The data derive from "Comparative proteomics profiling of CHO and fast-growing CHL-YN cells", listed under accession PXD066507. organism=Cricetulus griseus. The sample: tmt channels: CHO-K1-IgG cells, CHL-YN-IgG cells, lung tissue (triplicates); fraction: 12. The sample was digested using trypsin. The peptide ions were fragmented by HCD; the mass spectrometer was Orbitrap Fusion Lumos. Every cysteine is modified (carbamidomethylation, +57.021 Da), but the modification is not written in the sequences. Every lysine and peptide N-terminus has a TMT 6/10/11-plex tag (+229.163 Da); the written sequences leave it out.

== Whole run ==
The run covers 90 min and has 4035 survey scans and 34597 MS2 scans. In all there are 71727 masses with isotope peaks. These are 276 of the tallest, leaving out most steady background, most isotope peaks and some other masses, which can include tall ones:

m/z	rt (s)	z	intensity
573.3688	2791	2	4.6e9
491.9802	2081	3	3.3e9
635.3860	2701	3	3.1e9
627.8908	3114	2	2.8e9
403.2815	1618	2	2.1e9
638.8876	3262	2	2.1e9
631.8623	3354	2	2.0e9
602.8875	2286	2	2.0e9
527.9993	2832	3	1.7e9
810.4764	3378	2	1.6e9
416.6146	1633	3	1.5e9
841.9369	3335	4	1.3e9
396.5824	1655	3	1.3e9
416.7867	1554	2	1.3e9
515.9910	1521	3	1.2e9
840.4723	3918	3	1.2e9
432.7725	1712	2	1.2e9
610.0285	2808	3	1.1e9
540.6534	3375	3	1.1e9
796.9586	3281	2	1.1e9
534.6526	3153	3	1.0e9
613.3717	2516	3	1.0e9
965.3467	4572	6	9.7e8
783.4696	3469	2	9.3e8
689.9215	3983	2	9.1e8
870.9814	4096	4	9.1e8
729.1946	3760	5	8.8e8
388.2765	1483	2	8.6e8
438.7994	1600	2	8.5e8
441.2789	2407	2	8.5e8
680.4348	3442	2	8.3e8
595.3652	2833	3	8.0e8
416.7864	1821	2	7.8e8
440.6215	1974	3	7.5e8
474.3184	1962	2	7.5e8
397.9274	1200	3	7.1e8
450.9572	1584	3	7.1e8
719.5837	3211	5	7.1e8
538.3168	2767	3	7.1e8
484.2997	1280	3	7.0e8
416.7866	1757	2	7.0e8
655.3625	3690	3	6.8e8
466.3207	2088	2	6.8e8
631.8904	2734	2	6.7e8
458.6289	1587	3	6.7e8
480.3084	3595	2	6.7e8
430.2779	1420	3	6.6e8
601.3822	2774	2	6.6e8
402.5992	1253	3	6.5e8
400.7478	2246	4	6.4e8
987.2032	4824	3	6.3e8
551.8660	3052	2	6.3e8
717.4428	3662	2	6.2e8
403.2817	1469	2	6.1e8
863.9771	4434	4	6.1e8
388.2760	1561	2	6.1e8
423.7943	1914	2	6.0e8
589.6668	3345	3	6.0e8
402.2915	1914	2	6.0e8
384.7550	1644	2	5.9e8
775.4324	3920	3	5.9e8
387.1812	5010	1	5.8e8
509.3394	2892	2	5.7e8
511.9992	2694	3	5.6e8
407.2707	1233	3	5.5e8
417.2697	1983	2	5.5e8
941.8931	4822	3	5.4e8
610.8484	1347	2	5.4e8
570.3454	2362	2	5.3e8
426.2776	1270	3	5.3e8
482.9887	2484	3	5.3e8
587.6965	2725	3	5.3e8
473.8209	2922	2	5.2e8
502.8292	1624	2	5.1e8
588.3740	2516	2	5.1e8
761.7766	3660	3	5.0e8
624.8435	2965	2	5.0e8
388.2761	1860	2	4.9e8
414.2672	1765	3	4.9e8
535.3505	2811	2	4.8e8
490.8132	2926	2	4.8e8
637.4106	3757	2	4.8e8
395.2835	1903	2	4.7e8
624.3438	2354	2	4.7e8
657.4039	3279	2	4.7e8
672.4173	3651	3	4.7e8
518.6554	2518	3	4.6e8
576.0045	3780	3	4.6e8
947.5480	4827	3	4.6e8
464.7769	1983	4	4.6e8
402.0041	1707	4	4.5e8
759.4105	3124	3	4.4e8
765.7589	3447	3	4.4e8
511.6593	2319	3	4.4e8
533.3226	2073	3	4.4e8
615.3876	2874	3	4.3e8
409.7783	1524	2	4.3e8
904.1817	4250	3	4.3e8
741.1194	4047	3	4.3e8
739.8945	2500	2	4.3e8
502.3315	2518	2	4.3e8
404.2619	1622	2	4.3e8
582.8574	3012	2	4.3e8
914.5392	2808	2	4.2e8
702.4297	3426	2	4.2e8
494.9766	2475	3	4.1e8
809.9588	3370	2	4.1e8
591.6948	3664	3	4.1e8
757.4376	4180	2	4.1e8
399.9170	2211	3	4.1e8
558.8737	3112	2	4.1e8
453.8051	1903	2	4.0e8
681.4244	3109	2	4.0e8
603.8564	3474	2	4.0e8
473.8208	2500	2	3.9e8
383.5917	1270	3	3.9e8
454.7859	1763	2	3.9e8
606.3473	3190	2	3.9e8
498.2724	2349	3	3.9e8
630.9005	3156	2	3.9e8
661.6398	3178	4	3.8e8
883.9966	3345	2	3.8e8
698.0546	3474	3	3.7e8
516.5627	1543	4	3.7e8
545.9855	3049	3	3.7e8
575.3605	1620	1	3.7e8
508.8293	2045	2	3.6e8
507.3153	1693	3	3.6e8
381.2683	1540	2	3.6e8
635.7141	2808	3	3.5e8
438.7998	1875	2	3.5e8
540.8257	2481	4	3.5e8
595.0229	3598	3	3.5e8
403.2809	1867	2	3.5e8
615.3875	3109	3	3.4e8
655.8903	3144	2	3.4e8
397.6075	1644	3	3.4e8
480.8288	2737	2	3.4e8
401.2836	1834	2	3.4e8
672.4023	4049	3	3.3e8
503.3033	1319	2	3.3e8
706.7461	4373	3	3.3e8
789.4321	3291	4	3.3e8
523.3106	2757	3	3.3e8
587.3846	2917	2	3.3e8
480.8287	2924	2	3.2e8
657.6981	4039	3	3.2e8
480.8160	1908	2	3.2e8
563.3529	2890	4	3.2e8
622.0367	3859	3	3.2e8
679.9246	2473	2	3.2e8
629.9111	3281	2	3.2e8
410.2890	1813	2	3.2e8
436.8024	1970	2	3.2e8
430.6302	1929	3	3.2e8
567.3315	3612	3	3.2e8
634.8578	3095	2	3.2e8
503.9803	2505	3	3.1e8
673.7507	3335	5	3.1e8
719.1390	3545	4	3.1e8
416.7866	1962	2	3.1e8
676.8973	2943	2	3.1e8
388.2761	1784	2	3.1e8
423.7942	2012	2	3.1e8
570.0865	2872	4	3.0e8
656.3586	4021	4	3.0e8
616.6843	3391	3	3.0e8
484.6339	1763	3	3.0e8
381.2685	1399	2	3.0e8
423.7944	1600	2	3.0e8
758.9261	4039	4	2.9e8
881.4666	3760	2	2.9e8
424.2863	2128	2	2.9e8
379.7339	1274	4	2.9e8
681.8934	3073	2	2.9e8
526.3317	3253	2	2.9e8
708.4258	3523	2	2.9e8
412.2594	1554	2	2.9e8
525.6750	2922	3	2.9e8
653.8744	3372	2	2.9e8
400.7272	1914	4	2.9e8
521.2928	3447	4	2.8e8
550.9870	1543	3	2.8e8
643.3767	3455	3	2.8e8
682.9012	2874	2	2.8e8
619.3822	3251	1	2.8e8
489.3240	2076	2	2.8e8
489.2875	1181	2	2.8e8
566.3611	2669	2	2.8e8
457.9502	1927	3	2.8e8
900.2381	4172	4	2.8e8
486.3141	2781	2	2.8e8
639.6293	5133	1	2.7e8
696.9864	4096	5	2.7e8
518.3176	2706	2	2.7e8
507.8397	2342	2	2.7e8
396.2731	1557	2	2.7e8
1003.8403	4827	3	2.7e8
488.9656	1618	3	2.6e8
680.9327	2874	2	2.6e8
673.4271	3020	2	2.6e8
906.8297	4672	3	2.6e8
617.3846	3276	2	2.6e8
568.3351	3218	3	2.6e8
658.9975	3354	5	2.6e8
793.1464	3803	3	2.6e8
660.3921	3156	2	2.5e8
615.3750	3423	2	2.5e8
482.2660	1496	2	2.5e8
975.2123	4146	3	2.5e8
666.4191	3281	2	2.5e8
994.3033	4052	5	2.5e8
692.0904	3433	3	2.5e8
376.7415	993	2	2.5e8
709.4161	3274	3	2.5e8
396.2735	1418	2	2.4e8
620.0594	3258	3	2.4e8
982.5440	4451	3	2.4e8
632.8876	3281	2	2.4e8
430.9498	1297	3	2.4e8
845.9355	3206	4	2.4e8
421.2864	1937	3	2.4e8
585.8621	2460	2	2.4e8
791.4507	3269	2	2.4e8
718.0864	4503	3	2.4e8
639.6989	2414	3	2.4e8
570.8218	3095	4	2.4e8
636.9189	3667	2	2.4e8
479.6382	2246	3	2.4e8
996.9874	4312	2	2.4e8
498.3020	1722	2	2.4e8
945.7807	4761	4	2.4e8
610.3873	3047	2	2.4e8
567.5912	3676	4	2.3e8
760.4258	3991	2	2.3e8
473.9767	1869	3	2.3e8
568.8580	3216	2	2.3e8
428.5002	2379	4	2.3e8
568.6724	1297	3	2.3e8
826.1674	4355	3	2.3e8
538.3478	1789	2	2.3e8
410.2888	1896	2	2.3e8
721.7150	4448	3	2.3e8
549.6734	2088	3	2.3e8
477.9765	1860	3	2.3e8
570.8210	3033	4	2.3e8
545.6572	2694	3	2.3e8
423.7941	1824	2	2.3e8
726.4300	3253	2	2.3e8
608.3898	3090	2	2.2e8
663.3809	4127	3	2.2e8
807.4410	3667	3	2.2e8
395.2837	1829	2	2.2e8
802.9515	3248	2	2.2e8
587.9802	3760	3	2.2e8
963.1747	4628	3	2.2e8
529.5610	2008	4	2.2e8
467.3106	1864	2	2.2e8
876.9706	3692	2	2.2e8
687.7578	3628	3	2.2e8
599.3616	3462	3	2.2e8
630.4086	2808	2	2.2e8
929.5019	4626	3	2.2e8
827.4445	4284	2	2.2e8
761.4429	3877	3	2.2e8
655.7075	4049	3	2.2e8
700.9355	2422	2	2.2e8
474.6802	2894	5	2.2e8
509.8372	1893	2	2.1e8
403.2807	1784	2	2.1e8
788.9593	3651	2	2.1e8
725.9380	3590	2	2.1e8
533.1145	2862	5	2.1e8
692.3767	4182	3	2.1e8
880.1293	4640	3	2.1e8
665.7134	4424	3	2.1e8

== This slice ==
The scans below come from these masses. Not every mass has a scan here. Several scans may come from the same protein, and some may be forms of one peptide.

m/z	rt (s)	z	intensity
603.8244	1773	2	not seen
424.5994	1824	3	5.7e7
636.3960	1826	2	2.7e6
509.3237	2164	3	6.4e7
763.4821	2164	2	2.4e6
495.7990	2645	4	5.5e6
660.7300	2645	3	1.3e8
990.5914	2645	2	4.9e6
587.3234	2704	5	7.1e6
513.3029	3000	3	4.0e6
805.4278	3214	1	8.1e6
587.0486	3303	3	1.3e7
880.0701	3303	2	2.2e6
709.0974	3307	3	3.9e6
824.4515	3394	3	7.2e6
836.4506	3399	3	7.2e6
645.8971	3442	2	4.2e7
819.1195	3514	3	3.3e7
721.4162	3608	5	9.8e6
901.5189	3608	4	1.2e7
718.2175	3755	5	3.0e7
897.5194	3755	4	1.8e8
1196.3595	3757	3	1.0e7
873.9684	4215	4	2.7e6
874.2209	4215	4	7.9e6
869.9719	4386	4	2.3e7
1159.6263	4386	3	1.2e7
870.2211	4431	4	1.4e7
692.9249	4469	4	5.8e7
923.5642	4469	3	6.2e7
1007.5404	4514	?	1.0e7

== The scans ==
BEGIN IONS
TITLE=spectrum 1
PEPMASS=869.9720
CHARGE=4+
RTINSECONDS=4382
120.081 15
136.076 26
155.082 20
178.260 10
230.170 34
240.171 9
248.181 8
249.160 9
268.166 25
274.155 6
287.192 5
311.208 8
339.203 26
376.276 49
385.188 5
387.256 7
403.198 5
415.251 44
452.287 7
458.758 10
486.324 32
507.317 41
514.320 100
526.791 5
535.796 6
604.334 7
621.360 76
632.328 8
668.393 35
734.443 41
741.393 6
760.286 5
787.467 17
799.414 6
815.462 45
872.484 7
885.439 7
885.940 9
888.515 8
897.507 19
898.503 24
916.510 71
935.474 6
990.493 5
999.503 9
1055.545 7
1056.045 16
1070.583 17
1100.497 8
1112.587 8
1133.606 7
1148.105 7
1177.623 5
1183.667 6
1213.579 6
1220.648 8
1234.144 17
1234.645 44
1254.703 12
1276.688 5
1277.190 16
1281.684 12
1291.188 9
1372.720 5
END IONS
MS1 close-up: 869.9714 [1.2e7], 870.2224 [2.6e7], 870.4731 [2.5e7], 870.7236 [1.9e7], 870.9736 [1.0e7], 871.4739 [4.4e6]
What each peak is: y1 +K (376.276), y2 +M (507.317), y3 +N (621.360), y4 +I (734.443), y5 +Y (897.507), y11²⁺ (799.414), y13²⁺ +GD (885.439), y16²⁺ +LQV (1055.545), b1 +G (287.192), b2 +Q (415.251), b3 +V (514.320), b5 +PG (668.393), b6 +F (815.462), b7 +T (916.510), b9 +PG (1070.583), b10 +L (1183.667), b11 +A (1254.703), b20²⁺ (1133.606), b22²⁺ +SN (1234.144), y3-NH3 (604.334), y15-NH3²⁺ (990.493), b7-H2O (898.503), b23-H2O²⁺ (1281.684), a2 (387.256), a3 (486.324), a6 (787.467), a7 (888.515), internal-PG (155.082), internal-PGL (268.166), internal-PGLA (339.203), internal-PGFT (403.198), internal-PGLAI (452.287), immonium F (120.081), immonium Y (136.076), tag ion (230.170), y13²⁺ iso1 (885.940), y16²⁺ iso1 (1056.045), b22²⁺ iso1 (1234.645)
Sequence: GQVPGFTPGLAILQVGDRDDSNLYINMK
Confidence: 99%
Other candidates: none close

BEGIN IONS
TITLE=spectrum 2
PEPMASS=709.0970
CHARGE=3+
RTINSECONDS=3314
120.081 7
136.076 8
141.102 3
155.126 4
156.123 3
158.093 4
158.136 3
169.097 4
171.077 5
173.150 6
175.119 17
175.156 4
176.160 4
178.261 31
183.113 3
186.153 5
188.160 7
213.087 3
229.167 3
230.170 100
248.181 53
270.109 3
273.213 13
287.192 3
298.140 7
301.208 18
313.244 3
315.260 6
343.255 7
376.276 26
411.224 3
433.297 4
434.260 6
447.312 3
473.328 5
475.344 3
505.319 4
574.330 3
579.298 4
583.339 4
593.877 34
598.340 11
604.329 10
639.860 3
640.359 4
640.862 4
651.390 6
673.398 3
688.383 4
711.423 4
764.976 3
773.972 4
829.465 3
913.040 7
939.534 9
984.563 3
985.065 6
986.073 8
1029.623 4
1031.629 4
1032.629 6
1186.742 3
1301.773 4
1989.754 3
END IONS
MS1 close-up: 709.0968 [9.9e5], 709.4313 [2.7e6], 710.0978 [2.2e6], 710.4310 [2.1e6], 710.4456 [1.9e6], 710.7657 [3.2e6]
What each peak is: y1 +R (175.119), y5 (574.330), y6 +V (673.398), y9 +GKV (1186.742), y9²⁺ (593.877), y10 +N(+0.98) (1301.773), y10²⁺ (651.390), y15²⁺ (913.040), b1 +A (301.208), b4 +PAE (598.340), b5 +I (711.423), b7 +LN(+0.98) (939.534), y1-NH3 (158.093), a1 (273.213), internal-PAE (298.140), internal-PAEI (411.224), tag ion (230.170)
Sequence: APAEILN(+0.98)GKVVSAQIR
Confidence: 99%
Other candidates: none close

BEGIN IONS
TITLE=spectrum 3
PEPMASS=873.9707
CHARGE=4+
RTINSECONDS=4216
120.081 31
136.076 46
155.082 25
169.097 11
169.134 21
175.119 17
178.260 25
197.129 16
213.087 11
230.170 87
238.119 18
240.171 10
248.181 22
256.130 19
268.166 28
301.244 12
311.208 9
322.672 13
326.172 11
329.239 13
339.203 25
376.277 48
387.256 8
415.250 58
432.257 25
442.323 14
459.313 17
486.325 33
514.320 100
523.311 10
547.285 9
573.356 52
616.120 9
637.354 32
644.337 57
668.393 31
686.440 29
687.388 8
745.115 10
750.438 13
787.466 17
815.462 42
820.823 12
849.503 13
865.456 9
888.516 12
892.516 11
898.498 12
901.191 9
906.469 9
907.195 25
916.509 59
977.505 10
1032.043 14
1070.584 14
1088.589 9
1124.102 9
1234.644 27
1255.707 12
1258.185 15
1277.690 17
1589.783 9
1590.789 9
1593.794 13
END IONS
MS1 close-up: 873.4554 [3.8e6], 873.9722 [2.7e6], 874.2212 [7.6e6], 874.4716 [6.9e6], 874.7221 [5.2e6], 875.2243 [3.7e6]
Relative to scan 1, the neutral mass is about 15.99 Da heavier. The peaks in common include scan 1's b2, b3, b5, b6, b7, b9 and y1. Shifted by that mass: scan 1's y2 to 523.311, y3 to 637.354, y4 to 750.438.
What each peak is: y1 +K (376.277), y2 +M(+15.99) (523.311), y3 +N (637.354), y4 +I (750.438), b2 +GQ (415.250), b3 +V (514.320), b5 +PG (668.393), b6 +F (815.462), b7 +T (916.509), b9 +PG (1070.584), y2-CH4SO (459.313), y3-CH4SO (573.356), y4-CH4SO (686.440), y5-CH4SO (849.503), b7-H2O (898.498), a2 (387.256), a3 (486.325), a6 (787.466), a7 (888.516), internal-TPG-H2O (238.119), internal-TPG (256.130), internal-PGL (268.166), internal-PGLA (339.203), immonium F (120.081), immonium Y (136.076), tag ion (230.170)
Sequence: GQVPGFTPGLAILQVGDRDDSNLYINM(+15.99)K
Confidence: 90%
Other candidates: none close

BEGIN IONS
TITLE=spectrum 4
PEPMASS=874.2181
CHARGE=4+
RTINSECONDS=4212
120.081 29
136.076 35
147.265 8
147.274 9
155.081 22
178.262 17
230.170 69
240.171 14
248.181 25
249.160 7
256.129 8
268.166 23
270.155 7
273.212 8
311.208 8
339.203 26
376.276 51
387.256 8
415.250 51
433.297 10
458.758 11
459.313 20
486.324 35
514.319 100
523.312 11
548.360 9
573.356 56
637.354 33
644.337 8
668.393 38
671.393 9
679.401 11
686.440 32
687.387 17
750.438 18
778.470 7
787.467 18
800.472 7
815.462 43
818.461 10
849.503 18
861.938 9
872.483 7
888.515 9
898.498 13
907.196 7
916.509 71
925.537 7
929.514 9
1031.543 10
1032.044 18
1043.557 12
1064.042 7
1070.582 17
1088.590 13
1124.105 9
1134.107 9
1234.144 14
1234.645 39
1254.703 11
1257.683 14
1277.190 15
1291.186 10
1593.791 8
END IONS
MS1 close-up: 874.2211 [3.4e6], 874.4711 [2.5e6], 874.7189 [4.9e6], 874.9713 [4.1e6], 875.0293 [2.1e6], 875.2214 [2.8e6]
Against scan 3, this peptide measures about 0.99 Da heavier. The peaks in common include that scan's b5, b6, b7, b9, y1, y2, y3 and y4.
What each peak is: y1 +K (376.276), y2 +M(+15.99) (523.312), y3 +N (637.354), y4 +I (750.438), y16²⁺ (1064.042), b2 +GQ (415.250), b3 +V (514.319), b5 +PG (668.393), b6 +F (815.462), b7 +T (916.509), b9 +PG (1070.582), b11 +LA (1254.703), b22²⁺ (1234.645), b23²⁺ +L (1291.186), y2-CH4SO (459.313), y3-CH4SO (573.356), y4-CH4SO (686.440), y5-CH4SO (849.503), b7-H2O (898.498), a2 (387.256), a3 (486.324), a6 (787.467), a7 (888.515), internal-PG (155.081), internal-TPG (256.129), internal-PGL (268.166), internal-PGLA (339.203), immonium F (120.081), immonium Y (136.076), tag ion (230.170)
Sequence: GQVPGFTPGLAILQVGDRDDSN(+0.98)LYINM(+15.99)K
Confidence: 80%
Other candidates: GQVPGFTPGLAILQ(+0.98)VGDRDDSNLYINM(+15.99)K (5%)
These differ only in where the modification sits.

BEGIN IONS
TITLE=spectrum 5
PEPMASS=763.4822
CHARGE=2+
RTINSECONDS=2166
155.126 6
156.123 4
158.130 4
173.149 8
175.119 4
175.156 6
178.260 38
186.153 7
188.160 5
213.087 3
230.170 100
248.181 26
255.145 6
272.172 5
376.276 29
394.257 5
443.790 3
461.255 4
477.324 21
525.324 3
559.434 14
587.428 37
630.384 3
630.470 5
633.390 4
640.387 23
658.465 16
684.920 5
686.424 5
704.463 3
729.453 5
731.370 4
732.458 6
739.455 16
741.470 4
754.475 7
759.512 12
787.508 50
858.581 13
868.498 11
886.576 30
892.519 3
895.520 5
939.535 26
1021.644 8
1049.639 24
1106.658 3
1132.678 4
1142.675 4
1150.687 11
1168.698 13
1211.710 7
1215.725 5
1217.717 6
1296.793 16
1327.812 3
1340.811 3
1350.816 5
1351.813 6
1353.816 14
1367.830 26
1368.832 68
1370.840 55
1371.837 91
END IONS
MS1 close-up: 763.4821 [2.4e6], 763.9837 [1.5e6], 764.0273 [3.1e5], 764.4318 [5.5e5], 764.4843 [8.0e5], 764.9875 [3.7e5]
What each peak is: y1 +K (376.276), y2 +T (477.324), y3 +Y (640.387), y4 +V (739.455), y5 +E (868.498), y6 +A (939.535), b1 +K (587.428), b2 +A (658.465), b3 +E (787.508), b4 +V (886.576), b4²⁺ (443.790), b5 +Y (1049.639), b5²⁺ (525.324), b6 +T (1150.687), b6-H2O (1132.678), a1 (559.434), a2 (630.470), a3 (759.512), a4 (858.581), a5 (1021.644), precursor-H2O²⁺ (754.475), tag ion (230.170)
Sequence: KAEVYTK
Confidence: 99%
Other candidates: none close

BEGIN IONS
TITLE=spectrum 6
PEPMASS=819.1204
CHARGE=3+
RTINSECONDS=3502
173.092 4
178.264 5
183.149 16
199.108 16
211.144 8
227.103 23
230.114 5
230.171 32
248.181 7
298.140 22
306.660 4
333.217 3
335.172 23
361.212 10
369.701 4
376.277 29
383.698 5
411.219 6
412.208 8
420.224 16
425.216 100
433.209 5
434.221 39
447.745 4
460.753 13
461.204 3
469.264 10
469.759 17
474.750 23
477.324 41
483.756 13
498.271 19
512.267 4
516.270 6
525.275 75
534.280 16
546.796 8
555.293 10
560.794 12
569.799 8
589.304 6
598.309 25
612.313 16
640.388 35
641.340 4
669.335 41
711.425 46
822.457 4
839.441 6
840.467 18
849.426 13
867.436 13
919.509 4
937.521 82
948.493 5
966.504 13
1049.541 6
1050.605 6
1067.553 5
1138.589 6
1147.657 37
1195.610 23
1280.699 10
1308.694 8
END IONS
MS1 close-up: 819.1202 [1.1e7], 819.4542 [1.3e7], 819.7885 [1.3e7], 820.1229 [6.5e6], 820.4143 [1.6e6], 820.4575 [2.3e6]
What each peak is: y1 +K (376.277), y2 +T (477.324), y3 +Y (640.388), y4 +A (711.425), y5 +E (840.467), y6 +P (937.521), y6²⁺ (469.264), y7 +L (1050.605), y8 +P (1147.657), b1 +M (361.212), b2 +H (498.271), b3 +G (555.293), b4 +G (612.313), b4²⁺ (306.660), b5 +G (669.335), b5²⁺ (335.172), b6²⁺ +P (383.698), b7 +T (867.436), b7²⁺ (434.221), b8 +V (966.504), b8²⁺ (483.756), b9 +T (1067.553), b9²⁺ (534.280), b10 +A (1138.589), b10²⁺ (569.799), b11 +G (1195.610), b11²⁺ (598.309), b12 +L (1308.694), y5-H2O (822.457), y6-H2O (919.509), y6-NH3²⁺ (460.753), b7-H2O (849.426), b7-H2O²⁺ (425.216), b8-H2O (948.493), b8-H2O²⁺ (474.750), b9-H2O (1049.541), b9-H2O²⁺ (525.275), b10-H2O²⁺ (560.794), b11-H2O²⁺ (589.304), a1 (333.217), a5 (641.340), a7 (839.441), a12 (1280.699), internal-TA (173.092), internal-LP-CO (183.149), internal-PT (199.108), internal-LP (211.144), internal-PE (227.103), internal-TAG (230.114), internal-PEA (298.140), internal-PEAY (461.204), tag ion (230.171)
Sequence: MHGGGPTVTAGLPLPEAYTK
Confidence: 99%
Other candidates: none close

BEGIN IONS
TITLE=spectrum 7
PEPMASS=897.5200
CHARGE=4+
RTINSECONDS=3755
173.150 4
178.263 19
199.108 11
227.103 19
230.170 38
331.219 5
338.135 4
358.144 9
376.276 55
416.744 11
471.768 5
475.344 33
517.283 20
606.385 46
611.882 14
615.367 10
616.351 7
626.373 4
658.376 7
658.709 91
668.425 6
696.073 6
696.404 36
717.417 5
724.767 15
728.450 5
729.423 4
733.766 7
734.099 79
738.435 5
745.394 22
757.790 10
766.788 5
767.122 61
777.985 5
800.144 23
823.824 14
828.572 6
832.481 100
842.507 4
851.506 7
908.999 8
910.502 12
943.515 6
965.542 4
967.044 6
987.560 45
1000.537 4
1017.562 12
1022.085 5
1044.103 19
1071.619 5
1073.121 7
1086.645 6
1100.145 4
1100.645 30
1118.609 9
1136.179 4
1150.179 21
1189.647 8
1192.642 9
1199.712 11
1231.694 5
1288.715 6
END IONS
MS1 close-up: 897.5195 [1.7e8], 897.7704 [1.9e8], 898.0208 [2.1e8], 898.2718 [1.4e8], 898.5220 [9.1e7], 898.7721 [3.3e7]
What each peak is: y1 +K (376.276), y2 +V (475.344), y3 +M (606.385), y5 +PE (832.481), y5²⁺ (416.744), y7 +GQ (1017.562), y8 +T (1118.609), y9 +A (1189.647), y10 +V (1288.715), b1 +T (331.219), b3 +AD (517.283), b5 +LD (745.394), b7 +KE (1231.694), b7²⁺ (616.351), b12²⁺ (987.560), b12³⁺ (658.709), b13²⁺ +I (1044.103), b13³⁺ (696.404), b14²⁺ +L (1100.645), b14³⁺ (734.099), b15²⁺ +V (1150.179), b15³⁺ (767.122), b16²⁺ +V (1199.712), b16³⁺ (800.144), b17³⁺ +A (823.824), y4-H2O (717.417), y6-NH3 (943.515), y6-H2O²⁺ (471.768), y7-NH3 (1000.537), internal-PE-CO (199.108), internal-PE (227.103), internal-PEM (358.144), tag ion (230.170)
Sequence: TADLDKEVNKGDILVVATGQPEMVK
Confidence: 99%
Other candidates: none close

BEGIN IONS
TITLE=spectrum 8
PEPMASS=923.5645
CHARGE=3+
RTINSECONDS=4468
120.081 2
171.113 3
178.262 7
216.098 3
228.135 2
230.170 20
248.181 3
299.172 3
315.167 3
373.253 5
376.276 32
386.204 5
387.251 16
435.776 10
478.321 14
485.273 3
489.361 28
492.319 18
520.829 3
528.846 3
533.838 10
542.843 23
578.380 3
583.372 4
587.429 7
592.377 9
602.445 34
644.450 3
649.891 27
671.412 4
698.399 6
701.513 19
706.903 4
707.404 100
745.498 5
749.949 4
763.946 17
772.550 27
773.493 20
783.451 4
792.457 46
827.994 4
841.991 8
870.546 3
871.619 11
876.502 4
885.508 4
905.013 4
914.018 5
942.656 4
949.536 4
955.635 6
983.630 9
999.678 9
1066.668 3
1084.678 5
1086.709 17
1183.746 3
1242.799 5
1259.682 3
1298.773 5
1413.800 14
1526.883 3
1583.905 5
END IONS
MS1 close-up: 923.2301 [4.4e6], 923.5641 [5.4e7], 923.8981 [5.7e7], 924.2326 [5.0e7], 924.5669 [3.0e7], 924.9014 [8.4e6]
What each peak is: y1 +K (376.276), y2 +L (489.361), y3 +L (602.445), y4 +V (701.513), y5 +A (772.550), y6 +V (871.619), y7 +A (942.656), y8 +G (999.678), y9 +S (1086.709), y11 +GV (1242.799), b1 +K (587.429), b2 +G (644.450), b3 +E (773.493), b3²⁺ (387.251), b4 +P (870.546), b4²⁺ (435.776), b5 +I (983.630), b5²⁺ (492.319), b6 +T (1084.678), b6²⁺ (542.843), b7 +V (1183.746), b7²⁺ (592.377), b8 +D (1298.773), b8²⁺ (649.891), b9 +D (1413.800), b9²⁺ (707.404), b10 +L (1526.883), b10²⁺ (763.946), b11 +G (1583.905), b11²⁺ (792.457), b12²⁺ +V (841.991), b13²⁺ +S (885.508), b14²⁺ +G (914.018), b15²⁺ +A (949.536), b6-H2O (1066.668), b6-H2O²⁺ (533.838), b7-H2O²⁺ (583.372), b9-H2O²⁺ (698.399), b11-H2O²⁺ (783.451), b13-H2O²⁺ (876.502), b14-H2O²⁺ (905.013), a3 (745.498), a5 (955.635), internal-LG (171.113), internal-SGA (216.098), internal-GAV (228.135), internal-GAVA (299.172), internal-VSGA (315.167), tag ion (230.170)
Sequence: KGEPITVDDLGVSGAVAVLLK
Confidence: 99%
Other candidates: none close

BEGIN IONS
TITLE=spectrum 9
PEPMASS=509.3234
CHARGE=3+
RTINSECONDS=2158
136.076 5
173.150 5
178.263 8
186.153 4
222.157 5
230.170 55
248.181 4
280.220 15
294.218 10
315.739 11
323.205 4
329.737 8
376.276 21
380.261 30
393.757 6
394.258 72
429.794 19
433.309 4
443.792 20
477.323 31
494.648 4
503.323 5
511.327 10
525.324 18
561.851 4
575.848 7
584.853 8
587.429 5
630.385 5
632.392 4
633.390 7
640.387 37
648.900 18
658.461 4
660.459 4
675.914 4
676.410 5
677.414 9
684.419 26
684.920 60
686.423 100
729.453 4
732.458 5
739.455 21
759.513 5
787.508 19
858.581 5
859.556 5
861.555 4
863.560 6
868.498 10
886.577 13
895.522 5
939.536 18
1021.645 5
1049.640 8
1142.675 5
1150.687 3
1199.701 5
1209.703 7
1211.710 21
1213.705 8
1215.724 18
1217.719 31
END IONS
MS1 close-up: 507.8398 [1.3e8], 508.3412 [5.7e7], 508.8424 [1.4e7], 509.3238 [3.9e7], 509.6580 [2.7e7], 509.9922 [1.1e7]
The same neutral mass as scan 5, in a different charge state and at about the same time. Shared peaks include that scan's b5²⁺, b6, y1, y2, y3, y4, y5 and y6.
What each peak is: y1 +K (376.276), y2 +T (477.323), y3 +Y (640.387), y4 +V (739.455), y5 +E (868.498), y6 +A (939.536), b1 +K (587.429), b1²⁺ (294.218), b2 +A (658.461), b2²⁺ (329.737), b3 +E (787.508), b3²⁺ (394.258), b4 +V (886.577), b4²⁺ (443.792), b5 +Y (1049.640), b5²⁺ (525.324), b6 +T (1150.687), b6²⁺ (575.848), a3 (759.513), a4 (858.581), a5 (1021.645), precursor-H2O³⁺ (503.323), immonium Y (136.076), tag ion (230.170)
Sequence: KAEVYTK
Confidence: 99%
Other candidates: none close

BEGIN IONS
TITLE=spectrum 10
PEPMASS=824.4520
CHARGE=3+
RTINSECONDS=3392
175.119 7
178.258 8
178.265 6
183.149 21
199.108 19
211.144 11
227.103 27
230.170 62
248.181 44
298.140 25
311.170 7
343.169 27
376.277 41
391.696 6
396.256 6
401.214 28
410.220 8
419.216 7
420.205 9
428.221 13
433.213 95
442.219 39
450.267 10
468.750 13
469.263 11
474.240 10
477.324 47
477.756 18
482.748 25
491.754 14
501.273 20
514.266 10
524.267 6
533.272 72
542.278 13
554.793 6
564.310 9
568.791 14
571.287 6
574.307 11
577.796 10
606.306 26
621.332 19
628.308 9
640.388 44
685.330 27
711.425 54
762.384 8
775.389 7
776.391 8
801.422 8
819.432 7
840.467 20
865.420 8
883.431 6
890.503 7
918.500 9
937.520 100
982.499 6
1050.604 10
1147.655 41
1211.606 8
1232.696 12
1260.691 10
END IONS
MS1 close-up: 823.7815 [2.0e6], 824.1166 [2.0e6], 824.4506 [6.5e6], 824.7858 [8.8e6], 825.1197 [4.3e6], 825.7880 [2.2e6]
Compared with scan 6, the neutral mass is about 15.99 Da heavier. Recurring here: scan 6's y2, y3, y4, y5, y6, y6²⁺, y7 and y8. Shifted by that mass, divided by the ion's charge: that scan's b2 to 514.266, b3 to 571.287, b4 to 628.308, b5 to 685.330, b5²⁺ to 343.169.
What each peak is: y1 +K (376.277), y2 +T (477.324), y3 +Y (640.388), y4 +A (711.425), y5 +E (840.467), y6 +P (937.520), y6²⁺ (469.263), y7 +L (1050.604), y8 +P (1147.655), b2 +M(+15.99)H (514.266), b3 +G (571.287), b4 +G (628.308), b5 +G (685.330), b5²⁺ (343.169), b6²⁺ +P (391.696), b7 +T (883.431), b7²⁺ (442.219), b8 +V (982.499), b8²⁺ (491.754), b9²⁺ +T (542.278), b10²⁺ +A (577.796), b11 +G (1211.606), b11²⁺ (606.306), b2-CH4SO (450.267), b4-CH4SO (564.310), b5-CH4SO (621.332), b7-CH4SO (819.432), b7-H2O (865.420), b7-H2O²⁺ (433.213), b8-CH4SO (918.500), b8-H2O²⁺ (482.748), b9-H2O²⁺ (533.272), b10-H2O²⁺ (568.791), b12-CH4SO (1260.691), internal-LP-CO (183.149), internal-PT (199.108), internal-LP (211.144), internal-PE (227.103), internal-PEA (298.140), tag ion (230.170)
Sequence: M(+15.99)HGGGPTVTAGLPLPEAYTK
Confidence: 99%
Other candidates: none close

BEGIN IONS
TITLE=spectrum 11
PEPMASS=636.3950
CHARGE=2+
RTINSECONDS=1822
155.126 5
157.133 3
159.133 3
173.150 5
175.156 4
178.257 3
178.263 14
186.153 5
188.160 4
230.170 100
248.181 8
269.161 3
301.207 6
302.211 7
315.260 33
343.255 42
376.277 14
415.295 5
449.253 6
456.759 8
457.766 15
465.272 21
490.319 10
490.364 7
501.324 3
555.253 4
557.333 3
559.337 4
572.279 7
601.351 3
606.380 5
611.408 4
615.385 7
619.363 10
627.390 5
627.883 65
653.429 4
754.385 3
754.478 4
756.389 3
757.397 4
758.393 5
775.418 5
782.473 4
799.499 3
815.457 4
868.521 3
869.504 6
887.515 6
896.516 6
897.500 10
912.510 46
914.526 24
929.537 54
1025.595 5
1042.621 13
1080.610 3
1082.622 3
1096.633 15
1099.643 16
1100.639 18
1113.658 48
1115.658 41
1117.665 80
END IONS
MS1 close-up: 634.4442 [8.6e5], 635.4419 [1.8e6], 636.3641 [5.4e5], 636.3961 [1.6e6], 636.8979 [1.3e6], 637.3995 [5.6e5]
What each peak is: y1 +K (376.277), y2 +N (490.319), y3 +E (619.363), y6 +PGR (929.537), y6²⁺ (465.272), b1 +L (343.255), b4 +PGR (653.429), b5 +E (782.473), b6 +N (896.516), y3-H2O (601.351), y5-NH3 (815.457), y6-NH3 (912.510), y6-NH3²⁺ (456.759), a1 (315.260), a5 (754.478), a6 (868.521), precursor-H2O²⁺ (627.390), precursor-NH3²⁺ (627.883), tag ion (230.170)
Sequence: LPGRENK
Confidence: 95%
Other candidates: none close

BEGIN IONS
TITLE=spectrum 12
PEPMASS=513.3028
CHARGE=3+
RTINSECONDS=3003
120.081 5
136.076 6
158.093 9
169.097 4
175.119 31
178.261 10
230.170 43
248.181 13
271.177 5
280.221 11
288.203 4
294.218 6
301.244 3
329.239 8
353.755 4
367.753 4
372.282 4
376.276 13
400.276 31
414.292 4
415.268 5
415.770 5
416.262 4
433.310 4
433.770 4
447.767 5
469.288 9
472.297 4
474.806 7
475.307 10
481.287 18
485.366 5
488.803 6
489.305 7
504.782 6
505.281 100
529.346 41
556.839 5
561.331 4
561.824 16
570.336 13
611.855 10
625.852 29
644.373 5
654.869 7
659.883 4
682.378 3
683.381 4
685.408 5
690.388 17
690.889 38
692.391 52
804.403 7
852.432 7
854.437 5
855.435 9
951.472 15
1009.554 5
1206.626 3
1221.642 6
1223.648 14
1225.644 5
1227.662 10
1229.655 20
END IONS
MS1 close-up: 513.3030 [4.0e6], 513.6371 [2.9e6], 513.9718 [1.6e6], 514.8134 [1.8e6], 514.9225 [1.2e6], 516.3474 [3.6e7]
What each peak is: y1 +R (175.119), y2 +I (288.203), y3 +Q (416.262), y4 +I (529.346), y5 +D (644.373), y6 +C (804.403), y7 +F (951.472), b1²⁺ +K (294.218), b2²⁺ +F (367.753), b3²⁺ +C (447.767), b4 +D (1009.554), b4²⁺ (505.281), b5²⁺ +I (561.824), b6²⁺ +Q (625.852), y1-NH3 (158.093), y2-NH3 (271.177), immonium F (120.081), tag ion (230.170)
Sequence: KFCDIQIR
Confidence: 99%
Other candidates: none close

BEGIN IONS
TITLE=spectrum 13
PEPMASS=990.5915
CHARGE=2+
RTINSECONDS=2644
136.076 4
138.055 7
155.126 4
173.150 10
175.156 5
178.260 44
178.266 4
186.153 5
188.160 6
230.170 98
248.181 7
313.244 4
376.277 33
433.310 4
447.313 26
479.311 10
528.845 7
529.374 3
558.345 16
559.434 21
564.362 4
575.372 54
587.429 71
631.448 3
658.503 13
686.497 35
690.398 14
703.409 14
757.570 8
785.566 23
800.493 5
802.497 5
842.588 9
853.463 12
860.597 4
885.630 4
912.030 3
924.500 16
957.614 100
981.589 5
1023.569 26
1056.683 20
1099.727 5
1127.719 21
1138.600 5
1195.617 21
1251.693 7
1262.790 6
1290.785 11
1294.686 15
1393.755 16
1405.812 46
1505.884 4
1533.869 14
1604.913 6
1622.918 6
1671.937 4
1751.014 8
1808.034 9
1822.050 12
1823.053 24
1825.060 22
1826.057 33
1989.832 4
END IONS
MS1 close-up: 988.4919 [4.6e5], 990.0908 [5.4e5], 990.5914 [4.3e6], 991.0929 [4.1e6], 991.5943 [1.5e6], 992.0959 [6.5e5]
What each peak is: y1 +K (376.277), y2 +A (447.313), y3 +Q (575.372), y4 +D (690.398), y5 +Y (853.463), y6 +A (924.500), y7 +V (1023.569), y8 +D (1138.600), y9 +G (1195.617), y10 +V (1294.686), y11 +V (1393.755), b1 +K (587.429), b2 +V (686.497), b3 +V (785.566), b4 +G (842.588), b5 +D (957.614), b6 +V (1056.683), b6²⁺ (528.845), b7 +A (1127.719), b7²⁺ (564.362), b8 +Y (1290.785), b9 +D (1405.812), b9²⁺ (703.409), b10 +Q (1533.869), b11 +A (1604.913), y3-NH3 (558.345), a1 (559.434), a2 (658.503), a3 (757.570), a7 (1099.727), a8 (1262.790), a10 (1505.884), precursor-H2O²⁺ (981.589), immonium Y (136.076), tag ion (230.170)
Sequence: KVVGDVAYDQAK
Confidence: 99%
Other candidates: none close

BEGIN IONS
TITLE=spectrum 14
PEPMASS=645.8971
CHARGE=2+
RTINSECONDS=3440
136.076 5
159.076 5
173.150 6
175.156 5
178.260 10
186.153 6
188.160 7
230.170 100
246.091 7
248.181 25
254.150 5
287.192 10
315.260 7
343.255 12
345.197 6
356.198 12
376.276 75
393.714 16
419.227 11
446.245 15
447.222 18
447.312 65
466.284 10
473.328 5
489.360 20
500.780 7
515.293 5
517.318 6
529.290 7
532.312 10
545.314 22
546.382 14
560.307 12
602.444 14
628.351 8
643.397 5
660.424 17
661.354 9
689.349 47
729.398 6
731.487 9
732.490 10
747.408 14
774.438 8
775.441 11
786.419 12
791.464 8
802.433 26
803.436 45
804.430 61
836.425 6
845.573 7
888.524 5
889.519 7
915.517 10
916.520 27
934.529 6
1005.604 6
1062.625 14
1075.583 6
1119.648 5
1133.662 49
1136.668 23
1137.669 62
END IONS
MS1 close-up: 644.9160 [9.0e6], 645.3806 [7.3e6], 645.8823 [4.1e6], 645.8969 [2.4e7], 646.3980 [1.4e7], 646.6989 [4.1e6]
What each peak is: y1 +K (376.276), y2 +I (489.360), y3 +L (602.444), y4 +E (731.487), b1 +G (287.192), b2 +C (447.222), b3 +L (560.307), b4 +E (689.349), b5 +L (802.433), b6 +I (915.517), a2 (419.227), a3 (532.312), a4 (661.354), a5 (774.438), tag ion (230.170)
Sequence: GCLELIK
Confidence: 99%
Other candidates: none close

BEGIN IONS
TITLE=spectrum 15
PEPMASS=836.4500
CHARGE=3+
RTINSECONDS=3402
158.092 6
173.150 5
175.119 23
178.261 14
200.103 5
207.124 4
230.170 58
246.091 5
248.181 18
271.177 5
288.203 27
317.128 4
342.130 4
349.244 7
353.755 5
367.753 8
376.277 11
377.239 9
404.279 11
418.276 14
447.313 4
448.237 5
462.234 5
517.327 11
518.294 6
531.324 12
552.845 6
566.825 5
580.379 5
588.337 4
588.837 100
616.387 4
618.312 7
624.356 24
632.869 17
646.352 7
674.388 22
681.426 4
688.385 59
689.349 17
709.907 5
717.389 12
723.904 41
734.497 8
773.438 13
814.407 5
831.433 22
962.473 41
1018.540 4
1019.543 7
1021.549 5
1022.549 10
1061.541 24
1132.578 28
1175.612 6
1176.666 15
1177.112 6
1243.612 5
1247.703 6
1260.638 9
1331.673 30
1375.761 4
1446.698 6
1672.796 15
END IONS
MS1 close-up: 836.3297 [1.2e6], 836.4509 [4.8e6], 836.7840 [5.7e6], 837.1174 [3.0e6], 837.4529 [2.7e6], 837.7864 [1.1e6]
What each peak is: y1 +R (175.119), y2 +I (288.203), y4 +TE (518.294), y5 +Q (646.352), y6 +A (717.389), y7 +N (831.433), y8 +M (962.473), y9 +V (1061.541), y10 +A (1132.578), y11 +Q (1260.638), y12 +A (1331.673), y13 +D (1446.698), y15 +PE (1672.796), b1 +F (377.239), b2 +K (734.497), b2²⁺ (367.753), b3²⁺ +T (418.276), b5²⁺ +PE (531.324), b6 +D (1176.666), b6²⁺ (588.837), b7 +A (1247.703), b7²⁺ (624.356), b8 +Q (1375.761), b8²⁺ (688.385), b9²⁺ +A (723.904), b10²⁺ +V (773.438), y1-NH3 (158.092), y2-NH3 (271.177), y7-NH3 (814.407), y11-NH3 (1243.612), a1 (349.244), internal-AQ (200.103), internal-MN (246.091), internal-MNA (317.128), internal-PED (342.130), tag ion (230.170)
Sequence: FKTPEDAQAVMNAQTEIR
Confidence: 99%
Other candidates: none close

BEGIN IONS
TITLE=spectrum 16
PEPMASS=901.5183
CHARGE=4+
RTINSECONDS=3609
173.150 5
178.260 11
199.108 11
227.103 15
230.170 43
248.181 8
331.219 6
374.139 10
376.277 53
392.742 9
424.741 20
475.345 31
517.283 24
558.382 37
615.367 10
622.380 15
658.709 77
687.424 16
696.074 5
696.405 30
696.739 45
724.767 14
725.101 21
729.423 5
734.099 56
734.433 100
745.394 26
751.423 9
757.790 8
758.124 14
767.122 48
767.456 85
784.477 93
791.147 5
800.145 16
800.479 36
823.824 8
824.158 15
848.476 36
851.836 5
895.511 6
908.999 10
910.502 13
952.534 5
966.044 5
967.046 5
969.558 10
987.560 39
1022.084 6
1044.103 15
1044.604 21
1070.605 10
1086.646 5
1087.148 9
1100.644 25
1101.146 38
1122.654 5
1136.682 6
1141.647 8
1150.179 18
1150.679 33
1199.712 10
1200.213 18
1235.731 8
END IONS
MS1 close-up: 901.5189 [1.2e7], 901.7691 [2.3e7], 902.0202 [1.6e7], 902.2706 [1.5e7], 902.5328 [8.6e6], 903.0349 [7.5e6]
Relative to scan 7, this peptide measures about 15.99 Da heavier. Shared peaks include scan 7's b14³⁺, b15²⁺, b15³⁺, b16²⁺, b16³⁺, b17³⁺, y1 and y2. Moved by the same mass, divided by the ion's charge: that scan's y3 to 622.380, y5 to 848.476, y5²⁺ to 424.741.
What each peak is: y1 +K (376.277), y2 +V (475.345), y3 +M(+15.99) (622.380), y4 +E (751.423), y5 +P (848.476), y5²⁺ (424.741), b1 +T (331.219), b3 +AD (517.283), b5 +LD (745.394), b12²⁺ (987.560), b12³⁺ (658.709), b13²⁺ +I (1044.103), b13³⁺ (696.405), b14²⁺ +L (1100.644), b14³⁺ (734.099), b15²⁺ +V (1150.179), b15³⁺ (767.122), b16²⁺ +V (1199.712), b16³⁺ (800.145), b17³⁺ +A (823.824), y3-CH4SO (558.382), y4-CH4SO (687.424), y5-CH4SO (784.477), y5-CH4SO²⁺ (392.742), y7-CH4SO (969.558), y8-CH4SO (1070.605), y9-CH4SO (1141.647), internal-PE-CO (199.108), internal-PE (227.103), internal-PEM(+15.99) (374.139), tag ion (230.170), b13³⁺ iso1 (696.739), b14³⁺ iso1 (734.433), b15³⁺ iso1 (767.456), b16³⁺ iso1 (800.479), b17³⁺ iso1 (824.158), b13²⁺ iso1 (1044.604), b14²⁺ iso1 (1101.146), b15²⁺ iso1 (1150.679), b16²⁺ iso1 (1200.213)
Sequence: TADLDKEVNKGDILVVATGQPEM(+15.99)VK
Confidence: 99%
Other candidates: none close

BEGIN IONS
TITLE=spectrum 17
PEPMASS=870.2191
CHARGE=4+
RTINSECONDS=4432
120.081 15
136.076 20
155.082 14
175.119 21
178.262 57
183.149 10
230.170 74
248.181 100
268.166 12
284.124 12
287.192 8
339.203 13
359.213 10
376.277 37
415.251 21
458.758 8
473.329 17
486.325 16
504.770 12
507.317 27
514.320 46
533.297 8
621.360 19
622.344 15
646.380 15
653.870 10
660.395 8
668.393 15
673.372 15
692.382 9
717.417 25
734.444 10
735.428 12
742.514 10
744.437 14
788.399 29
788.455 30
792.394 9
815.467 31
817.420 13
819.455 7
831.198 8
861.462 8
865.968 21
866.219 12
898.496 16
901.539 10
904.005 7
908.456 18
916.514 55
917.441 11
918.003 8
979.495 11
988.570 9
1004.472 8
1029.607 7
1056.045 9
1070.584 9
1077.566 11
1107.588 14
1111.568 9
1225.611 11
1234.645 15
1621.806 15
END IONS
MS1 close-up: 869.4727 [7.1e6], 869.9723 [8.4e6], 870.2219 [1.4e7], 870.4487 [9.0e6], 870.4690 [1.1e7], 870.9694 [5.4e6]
Compared with scan 1, the neutral mass is about 0.99 Da heavier. The peaks in common include that scan's b5, b6, b7, b9, y1, y2, y3 and y4. Shifted by that mass, divided by the ion's charge: that scan's b22²⁺ to 1234.645, y16²⁺ to 1056.045.
What each peak is: y1 +K (376.277), y2 +M (507.317), y3 +N (621.360), y4 +I (734.444), y16²⁺ (1056.045), b1 +G (287.192), b2 +Q (415.251), b3 +V (514.320), b5 +PG (668.393), b6 +F (815.467), b7 +T (916.514), b9 +PG (1070.584), b22²⁺ (1234.645), y4-NH3 (717.417), y4-NH3²⁺ (359.213), b7-H2O (898.496), a3 (486.325), precursor-NH3⁴⁺ (865.968), internal-PGL (268.166), internal-PGLA (339.203), immonium F (120.081), immonium Y (136.076), tag ion (230.170), precursor-NH3⁴⁺ iso1 (866.219)
Sequence: GQVPGFTPGLAILQVGDRDDSN(+0.98)LYINMK
Confidence: 65%
Other candidates: GQVPGFTPGLAILQVGDRDDSNLYIN(+0.98)MK (10%)
These differ only in where the modification sits.

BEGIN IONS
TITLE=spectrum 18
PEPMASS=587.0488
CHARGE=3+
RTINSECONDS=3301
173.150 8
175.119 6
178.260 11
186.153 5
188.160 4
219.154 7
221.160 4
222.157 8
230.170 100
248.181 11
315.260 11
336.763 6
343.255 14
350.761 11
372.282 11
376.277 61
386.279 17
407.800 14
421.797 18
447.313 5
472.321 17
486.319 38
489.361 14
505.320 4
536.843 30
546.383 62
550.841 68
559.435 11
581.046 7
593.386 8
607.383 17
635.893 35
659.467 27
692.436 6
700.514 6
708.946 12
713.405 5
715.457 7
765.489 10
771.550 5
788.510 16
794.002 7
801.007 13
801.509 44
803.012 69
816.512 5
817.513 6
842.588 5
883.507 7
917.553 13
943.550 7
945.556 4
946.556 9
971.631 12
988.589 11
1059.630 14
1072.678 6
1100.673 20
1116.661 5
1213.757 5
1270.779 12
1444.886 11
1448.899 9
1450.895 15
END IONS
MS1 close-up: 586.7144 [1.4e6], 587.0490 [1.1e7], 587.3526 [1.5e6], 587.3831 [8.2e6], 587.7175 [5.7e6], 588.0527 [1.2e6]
What each peak is: y1 +K (376.277), y2 +I (489.361), y3 +G (546.383), y4 +I (659.467), y5 +E (788.510), y6 +E (917.553), y7 +A (988.589), y8 +A (1059.630), y9²⁺ +K (708.946), b1 +L (343.255), b2 +K (700.514), b2²⁺ (350.761), b3 +A (771.550), b3²⁺ (386.279), b4 +A (842.588), b4²⁺ (421.797), b5 +E (971.631), b5²⁺ (486.319), b6 +E (1100.673), b6²⁺ (550.841), b7 +I (1213.757), b7²⁺ (607.383), b8 +G (1270.779), b8²⁺ (635.893), b9²⁺ +I (692.436), a1 (315.260), a6 (1072.678), precursor-H2O³⁺ (581.046), tag ion (230.170)
Sequence: LKAAEEIGIK
Confidence: 99%
Other candidates: none close

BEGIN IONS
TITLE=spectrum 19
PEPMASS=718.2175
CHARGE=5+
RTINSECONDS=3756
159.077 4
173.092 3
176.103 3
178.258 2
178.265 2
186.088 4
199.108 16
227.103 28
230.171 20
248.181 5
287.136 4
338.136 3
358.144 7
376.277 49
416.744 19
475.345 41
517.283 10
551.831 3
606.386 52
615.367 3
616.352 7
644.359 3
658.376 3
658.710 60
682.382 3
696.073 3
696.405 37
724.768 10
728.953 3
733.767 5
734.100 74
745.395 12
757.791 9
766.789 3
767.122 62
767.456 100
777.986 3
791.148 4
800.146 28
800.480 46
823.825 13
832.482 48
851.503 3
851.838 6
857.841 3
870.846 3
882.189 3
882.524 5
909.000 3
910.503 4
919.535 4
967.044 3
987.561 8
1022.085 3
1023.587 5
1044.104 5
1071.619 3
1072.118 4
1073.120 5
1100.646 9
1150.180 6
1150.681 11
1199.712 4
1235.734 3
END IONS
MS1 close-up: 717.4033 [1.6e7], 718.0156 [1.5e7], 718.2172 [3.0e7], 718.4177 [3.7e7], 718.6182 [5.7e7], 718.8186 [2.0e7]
Same neutral mass as scan 7, at another charge and at about the same time. Shared peaks include that scan's b16²⁺, b16³⁺, b17³⁺, y1, y2, y3, y5 and y5²⁺.
What each peak is: y1 +K (376.277), y2 +V (475.345), y3 +M (606.386), y5 +PE (832.482), y5²⁺ (416.744), b3 +TAD (517.283), b5 +LD (745.395), b6²⁺ +K (551.831), b7²⁺ +E (616.352), b12²⁺ (987.561), b12³⁺ (658.710), b13²⁺ +I (1044.104), b13³⁺ (696.405), b14²⁺ +L (1100.646), b14³⁺ (734.100), b15²⁺ +V (1150.180), b15³⁺ (767.122), b16²⁺ +V (1199.712), b16³⁺ (800.146), b17³⁺ +A (823.825), internal-TG (159.077), internal-AT (173.092), internal-GQ (186.088), internal-PE-CO (199.108), internal-PE (227.103), internal-TGQ (287.136), internal-PEM (358.144), internal-NKGD (644.359), tag ion (230.171), b15³⁺ iso1 (767.456), b16³⁺ iso1 (800.480), b15²⁺ iso1 (1150.681)
Sequence: TADLDKEVNKGDILVVATGQPEMVK
Confidence: 99%
Other candidates: none close

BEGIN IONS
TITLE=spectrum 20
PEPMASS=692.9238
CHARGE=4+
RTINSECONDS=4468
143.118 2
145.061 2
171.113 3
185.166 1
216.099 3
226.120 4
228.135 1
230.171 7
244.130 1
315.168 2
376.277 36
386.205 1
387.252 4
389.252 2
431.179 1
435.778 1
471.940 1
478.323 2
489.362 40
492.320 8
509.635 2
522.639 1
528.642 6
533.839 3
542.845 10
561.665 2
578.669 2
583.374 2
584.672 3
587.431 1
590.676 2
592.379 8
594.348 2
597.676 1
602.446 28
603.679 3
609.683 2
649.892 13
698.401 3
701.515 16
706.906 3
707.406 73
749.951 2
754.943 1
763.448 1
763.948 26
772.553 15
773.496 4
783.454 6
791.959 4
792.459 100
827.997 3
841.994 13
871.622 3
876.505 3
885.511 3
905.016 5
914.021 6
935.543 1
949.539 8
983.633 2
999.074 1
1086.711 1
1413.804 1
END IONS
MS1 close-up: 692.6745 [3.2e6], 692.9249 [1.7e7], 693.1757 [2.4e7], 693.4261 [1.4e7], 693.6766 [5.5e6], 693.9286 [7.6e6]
The same neutral mass as scan 8, in a different charge state and at about the same time. Recurring here: that scan's b15²⁺, y1, y2, y3, y4, y5, y6 and y9.
What each peak is: y1 +K (376.277), y2 +L (489.362), y3 +L (602.446), y4 +V (701.515), y5 +A (772.553), y6 +V (871.622), y9 +SGA (1086.711), b1 +K (587.431), b3 +GE (773.496), b3²⁺ (387.252), b4²⁺ +P (435.778), b5 +I (983.633), b5²⁺ (492.320), b6²⁺ +T (542.845), b7²⁺ +V (592.379), b8²⁺ +D (649.892), b9 +D (1413.804), b9²⁺ (707.406), b10²⁺ +L (763.948), b11²⁺ +G (792.459), b12²⁺ +V (841.994), b13²⁺ +S (885.511), b14²⁺ +G (914.021), b15²⁺ +A (949.539), b16²⁺ +V (999.074), b6-H2O²⁺ (533.839), b7-H2O²⁺ (583.374), b9-H2O²⁺ (698.401), b10-H2O²⁺ (754.943), b11-H2O²⁺ (783.454), b13-H2O²⁺ (876.505), b14-H2O²⁺ (905.016), internal-LG-CO (143.118), internal-SG (145.061), internal-LG (171.113), internal-SGA (216.099), internal-GVS-H2O (226.120), internal-GAV (228.135), internal-GVS (244.130), internal-VSGA (315.168), internal-TVDD (431.179), tag ion (230.171)
Sequence: KGEPITVDDLGVSGAVAVLLK
Confidence: 99%
Other candidates: none close

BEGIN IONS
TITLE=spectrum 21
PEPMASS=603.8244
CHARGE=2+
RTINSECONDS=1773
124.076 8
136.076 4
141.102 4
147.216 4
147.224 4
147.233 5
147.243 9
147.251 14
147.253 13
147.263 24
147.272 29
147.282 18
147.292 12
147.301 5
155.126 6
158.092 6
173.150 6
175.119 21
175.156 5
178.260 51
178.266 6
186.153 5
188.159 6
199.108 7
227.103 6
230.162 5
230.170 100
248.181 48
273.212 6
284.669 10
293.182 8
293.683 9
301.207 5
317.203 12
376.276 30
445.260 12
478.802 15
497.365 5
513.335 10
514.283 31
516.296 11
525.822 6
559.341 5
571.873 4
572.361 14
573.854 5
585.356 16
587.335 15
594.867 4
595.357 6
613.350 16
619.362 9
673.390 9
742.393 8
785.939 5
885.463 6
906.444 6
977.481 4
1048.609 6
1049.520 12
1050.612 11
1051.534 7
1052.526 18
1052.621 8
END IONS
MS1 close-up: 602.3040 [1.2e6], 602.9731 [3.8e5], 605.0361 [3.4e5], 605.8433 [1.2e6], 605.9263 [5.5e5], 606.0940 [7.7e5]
What each peak is: y1 +R (175.119), y8 (906.444), b1 +A (301.207), b3 +SQ (516.296), b4 +A (587.335), b7 +PSN (885.463), y1-NH3 (158.092), a1 (273.212), a4 (559.341), tag ion (230.170)
Sequence: ASQAPSNFR
Confidence: 90%
Other candidates: none close

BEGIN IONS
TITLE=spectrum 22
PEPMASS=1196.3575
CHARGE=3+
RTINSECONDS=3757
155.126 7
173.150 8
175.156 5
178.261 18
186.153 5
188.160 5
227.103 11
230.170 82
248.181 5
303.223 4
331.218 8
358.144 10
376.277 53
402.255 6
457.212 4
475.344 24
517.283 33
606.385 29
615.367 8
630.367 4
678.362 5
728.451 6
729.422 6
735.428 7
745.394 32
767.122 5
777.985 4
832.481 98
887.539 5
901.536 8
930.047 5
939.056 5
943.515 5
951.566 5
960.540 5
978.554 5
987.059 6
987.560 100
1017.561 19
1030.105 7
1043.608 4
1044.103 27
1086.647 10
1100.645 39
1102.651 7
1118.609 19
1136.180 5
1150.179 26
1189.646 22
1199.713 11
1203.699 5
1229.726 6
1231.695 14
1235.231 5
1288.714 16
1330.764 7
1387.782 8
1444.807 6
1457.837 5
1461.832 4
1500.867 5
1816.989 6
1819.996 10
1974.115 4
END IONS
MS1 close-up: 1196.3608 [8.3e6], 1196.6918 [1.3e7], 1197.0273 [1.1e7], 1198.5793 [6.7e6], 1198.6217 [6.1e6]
The same neutral mass as scan 7, at another charge and at about the same time. Shared peaks include scan 7's y1, y2, y3, y5, y7, y8, y9 and y10.
What each peak is: y1 +K (376.277), y2 +V (475.344), y3 +M (606.385), y4 +E (735.428), y5 +P (832.481), y6 +Q (960.540), y7 +G (1017.561), y8 +T (1118.609), y9 +A (1189.646), y10 +V (1288.714), y11 +V (1387.782), y12 +L (1500.867), b1 +T (331.218), b2 +A (402.255), b3 +D (517.283), b4 +L (630.367), b5 +D (745.394), b6 +K (1102.651), b7 +E (1231.695), b8 +V (1330.764), b9 +N (1444.807), b10²⁺ +K (901.536), b11²⁺ +G (930.047), b12 +D (1974.115), b12²⁺ (987.560), b13²⁺ +I (1044.103), b14²⁺ +L (1100.645), b15²⁺ +V (1150.179), b16²⁺ +V (1199.713), b17²⁺ +A (1235.231), y6-NH3 (943.515), b12-H2O²⁺ (978.554), a1 (303.223), a7 (1203.699), internal-PE (227.103), internal-PEM (358.144), internal-PEMV (457.212), tag ion (230.170)
Sequence: TADLDKEVNKGDILVVATGQPEMVK
Confidence: 99%
Other candidates: none close

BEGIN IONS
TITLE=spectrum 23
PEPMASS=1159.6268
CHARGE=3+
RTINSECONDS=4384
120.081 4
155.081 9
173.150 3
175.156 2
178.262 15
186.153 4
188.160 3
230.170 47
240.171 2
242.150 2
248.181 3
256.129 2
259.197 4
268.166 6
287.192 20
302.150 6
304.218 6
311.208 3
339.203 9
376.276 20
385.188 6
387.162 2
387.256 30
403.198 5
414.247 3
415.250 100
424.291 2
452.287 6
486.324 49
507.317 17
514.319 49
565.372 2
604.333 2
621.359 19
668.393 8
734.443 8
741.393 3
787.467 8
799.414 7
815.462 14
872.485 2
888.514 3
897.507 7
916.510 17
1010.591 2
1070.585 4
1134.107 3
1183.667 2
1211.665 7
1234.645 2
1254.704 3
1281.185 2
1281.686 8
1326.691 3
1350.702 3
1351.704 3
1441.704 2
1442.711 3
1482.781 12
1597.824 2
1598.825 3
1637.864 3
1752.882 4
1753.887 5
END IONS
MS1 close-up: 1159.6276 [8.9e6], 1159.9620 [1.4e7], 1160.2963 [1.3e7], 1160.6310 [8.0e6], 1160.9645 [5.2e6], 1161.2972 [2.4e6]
The same neutral mass as scan 1, in a different charge state and at about the same time. The peaks in common include scan 1's b10, b11, y1, y2, y3, y4, y5 and y11²⁺.
What each peak is: y1 +K (376.276), y2 +M (507.317), y3 +N (621.359), y4 +I (734.443), y5 +Y (897.507), y6 +L (1010.591), y8 +SN (1211.665), y9 +D (1326.691), y11 +RD (1597.824), y11²⁺ (799.414), y21²⁺ (1281.185), b1 +G (287.192), b2 +Q (415.250), b3 +V (514.319), b5 +PG (668.393), b6 +F (815.462), b7 +T (916.510), b9 +PG (1070.585), b10 +L (1183.667), b11 +A (1254.704), y3-NH3 (604.333), b23-H2O²⁺ (1281.686), a1 (259.197), a2 (387.256), a3 (486.324), a6 (787.467), a7 (888.514), internal-PG (155.081), internal-LQ (242.150), internal-TPG (256.129), internal-PGL (268.166), internal-PGF (302.150), internal-PGLA (339.203), internal-DRD (387.162), internal-PGFT (403.198), internal-PGLAI (452.287), internal-PGLAIL (565.372), immonium F (120.081), tag ion (230.170), y11 iso1 (1598.825)
Sequence: GQVPGFTPGLAILQVGDRDDSNLYINMK
Confidence: 99%
Other candidates: none close

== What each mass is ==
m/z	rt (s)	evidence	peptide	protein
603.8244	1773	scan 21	ASQAPSNFR	C-1-tetrahydrofolate synthase, cytoplasmic (A0A061HZ51)
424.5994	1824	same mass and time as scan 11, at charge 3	LPGRENK	Rpl18
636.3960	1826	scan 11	LPGRENK	Rpl18
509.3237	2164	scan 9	KAEVYTK	C-1-tetrahydrofolate synthase, cytoplasmic (A0A061HZ51)
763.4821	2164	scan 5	KAEVYTK	C-1-tetrahydrofolate synthase, cytoplasmic (A0A061HZ51)
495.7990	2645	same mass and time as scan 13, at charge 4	KVVGDVAYDQAK	C-1-tetrahydrofolate synthase, cytoplasmic (A0A061HZ51)
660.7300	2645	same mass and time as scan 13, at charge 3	KVVGDVAYDQAK	C-1-tetrahydrofolate synthase, cytoplasmic (A0A061HZ51)
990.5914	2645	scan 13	KVVGDVAYDQAK	C-1-tetrahydrofolate synthase, cytoplasmic (A0A061HZ51)
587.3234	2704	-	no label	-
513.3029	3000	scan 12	KFCDIQIR	C-1-tetrahydrofolate synthase, cytoplasmic (A0A061HZ51)
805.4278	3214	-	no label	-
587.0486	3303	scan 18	LKAAEEIGIK	C-1-tetrahydrofolate synthase, cytoplasmic (A0A061HZ51)
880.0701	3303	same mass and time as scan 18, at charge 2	LKAAEEIGIK	C-1-tetrahydrofolate synthase, cytoplasmic (A0A061HZ51)
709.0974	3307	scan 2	APAEILN(+0.98)GKVVSAQIR	C-1-tetrahydrofolate synthase, cytoplasmic (A0A061HZ51)
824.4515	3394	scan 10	M(+15.99)HGGGPTVTAGLPLPEAYTK	C-1-tetrahydrofolate synthase, cytoplasmic (A0A061HZ51)
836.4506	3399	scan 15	FKTPEDAQAVMNAQTEIR	Larp7
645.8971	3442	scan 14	GCLELIK	C-1-tetrahydrofolate synthase, cytoplasmic (A0A061HZ51)
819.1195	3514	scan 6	MHGGGPTVTAGLPLPEAYTK	C-1-tetrahydrofolate synthase, cytoplasmic (A0A061HZ51)
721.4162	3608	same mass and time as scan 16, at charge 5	TADLDKEVNKGDILVVATGQPEM(+15.99)VK	C-1-tetrahydrofolate synthase, cytoplasmic (A0A061HZ51)
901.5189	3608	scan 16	TADLDKEVNKGDILVVATGQPEM(+15.99)VK	C-1-tetrahydrofolate synthase, cytoplasmic (A0A061HZ51)
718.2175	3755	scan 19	TADLDKEVNKGDILVVATGQPEMVK	C-1-tetrahydrofolate synthase, cytoplasmic (A0A061HZ51)
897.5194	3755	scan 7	TADLDKEVNKGDILVVATGQPEMVK	C-1-tetrahydrofolate synthase, cytoplasmic (A0A061HZ51)
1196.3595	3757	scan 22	TADLDKEVNKGDILVVATGQPEMVK	C-1-tetrahydrofolate synthase, cytoplasmic (A0A061HZ51)
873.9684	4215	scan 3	GQVPGFTPGLAILQVGDRDDSNLYINM(+15.99)K	C-1-tetrahydrofolate synthase, cytoplasmic (A0A061HZ51)
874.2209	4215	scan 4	GQVPGFTPGLAILQVGDRDDSN(+0.98)LYINM(+15.99)K (site uncertain)	C-1-tetrahydrofolate synthase, cytoplasmic (A0A061HZ51)
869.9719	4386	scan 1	GQVPGFTPGLAILQVGDRDDSNLYINMK	C-1-tetrahydrofolate synthase, cytoplasmic (A0A061HZ51)
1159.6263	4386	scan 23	GQVPGFTPGLAILQVGDRDDSNLYINMK	C-1-tetrahydrofolate synthase, cytoplasmic (A0A061HZ51)
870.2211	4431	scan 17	GQVPGFTPGLAILQVGDRDDSN(+0.98)LYINMK (uncertain)	C-1-tetrahydrofolate synthase, cytoplasmic (A0A061HZ51), if the peptide is right
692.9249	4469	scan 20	KGEPITVDDLGVSGAVAVLLK	C-1-tetrahydrofolate synthase, cytoplasmic (A0A061HZ51)
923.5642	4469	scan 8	KGEPITVDDLGVSGAVAVLLK	C-1-tetrahydrofolate synthase, cytoplasmic (A0A061HZ51)
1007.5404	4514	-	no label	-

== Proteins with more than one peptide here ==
- Scans 1, 2, 3, 4, 5, 6, 7, 8, 9, 10, 12, 13, 14, 16, 18, 19, 20, 21, 22 and 23: 11 peptides of C-1-tetrahydrofolate synthase, cytoplasmic (H671_5g14786, A0A061HZ51). These scans cover residues 2-17, 29-66, 151-157, 199-223, 251-262, 500-507, 608-628, 718-737, 817-825 and 860-866 of its 947 residues. Scan 17 may belong here too.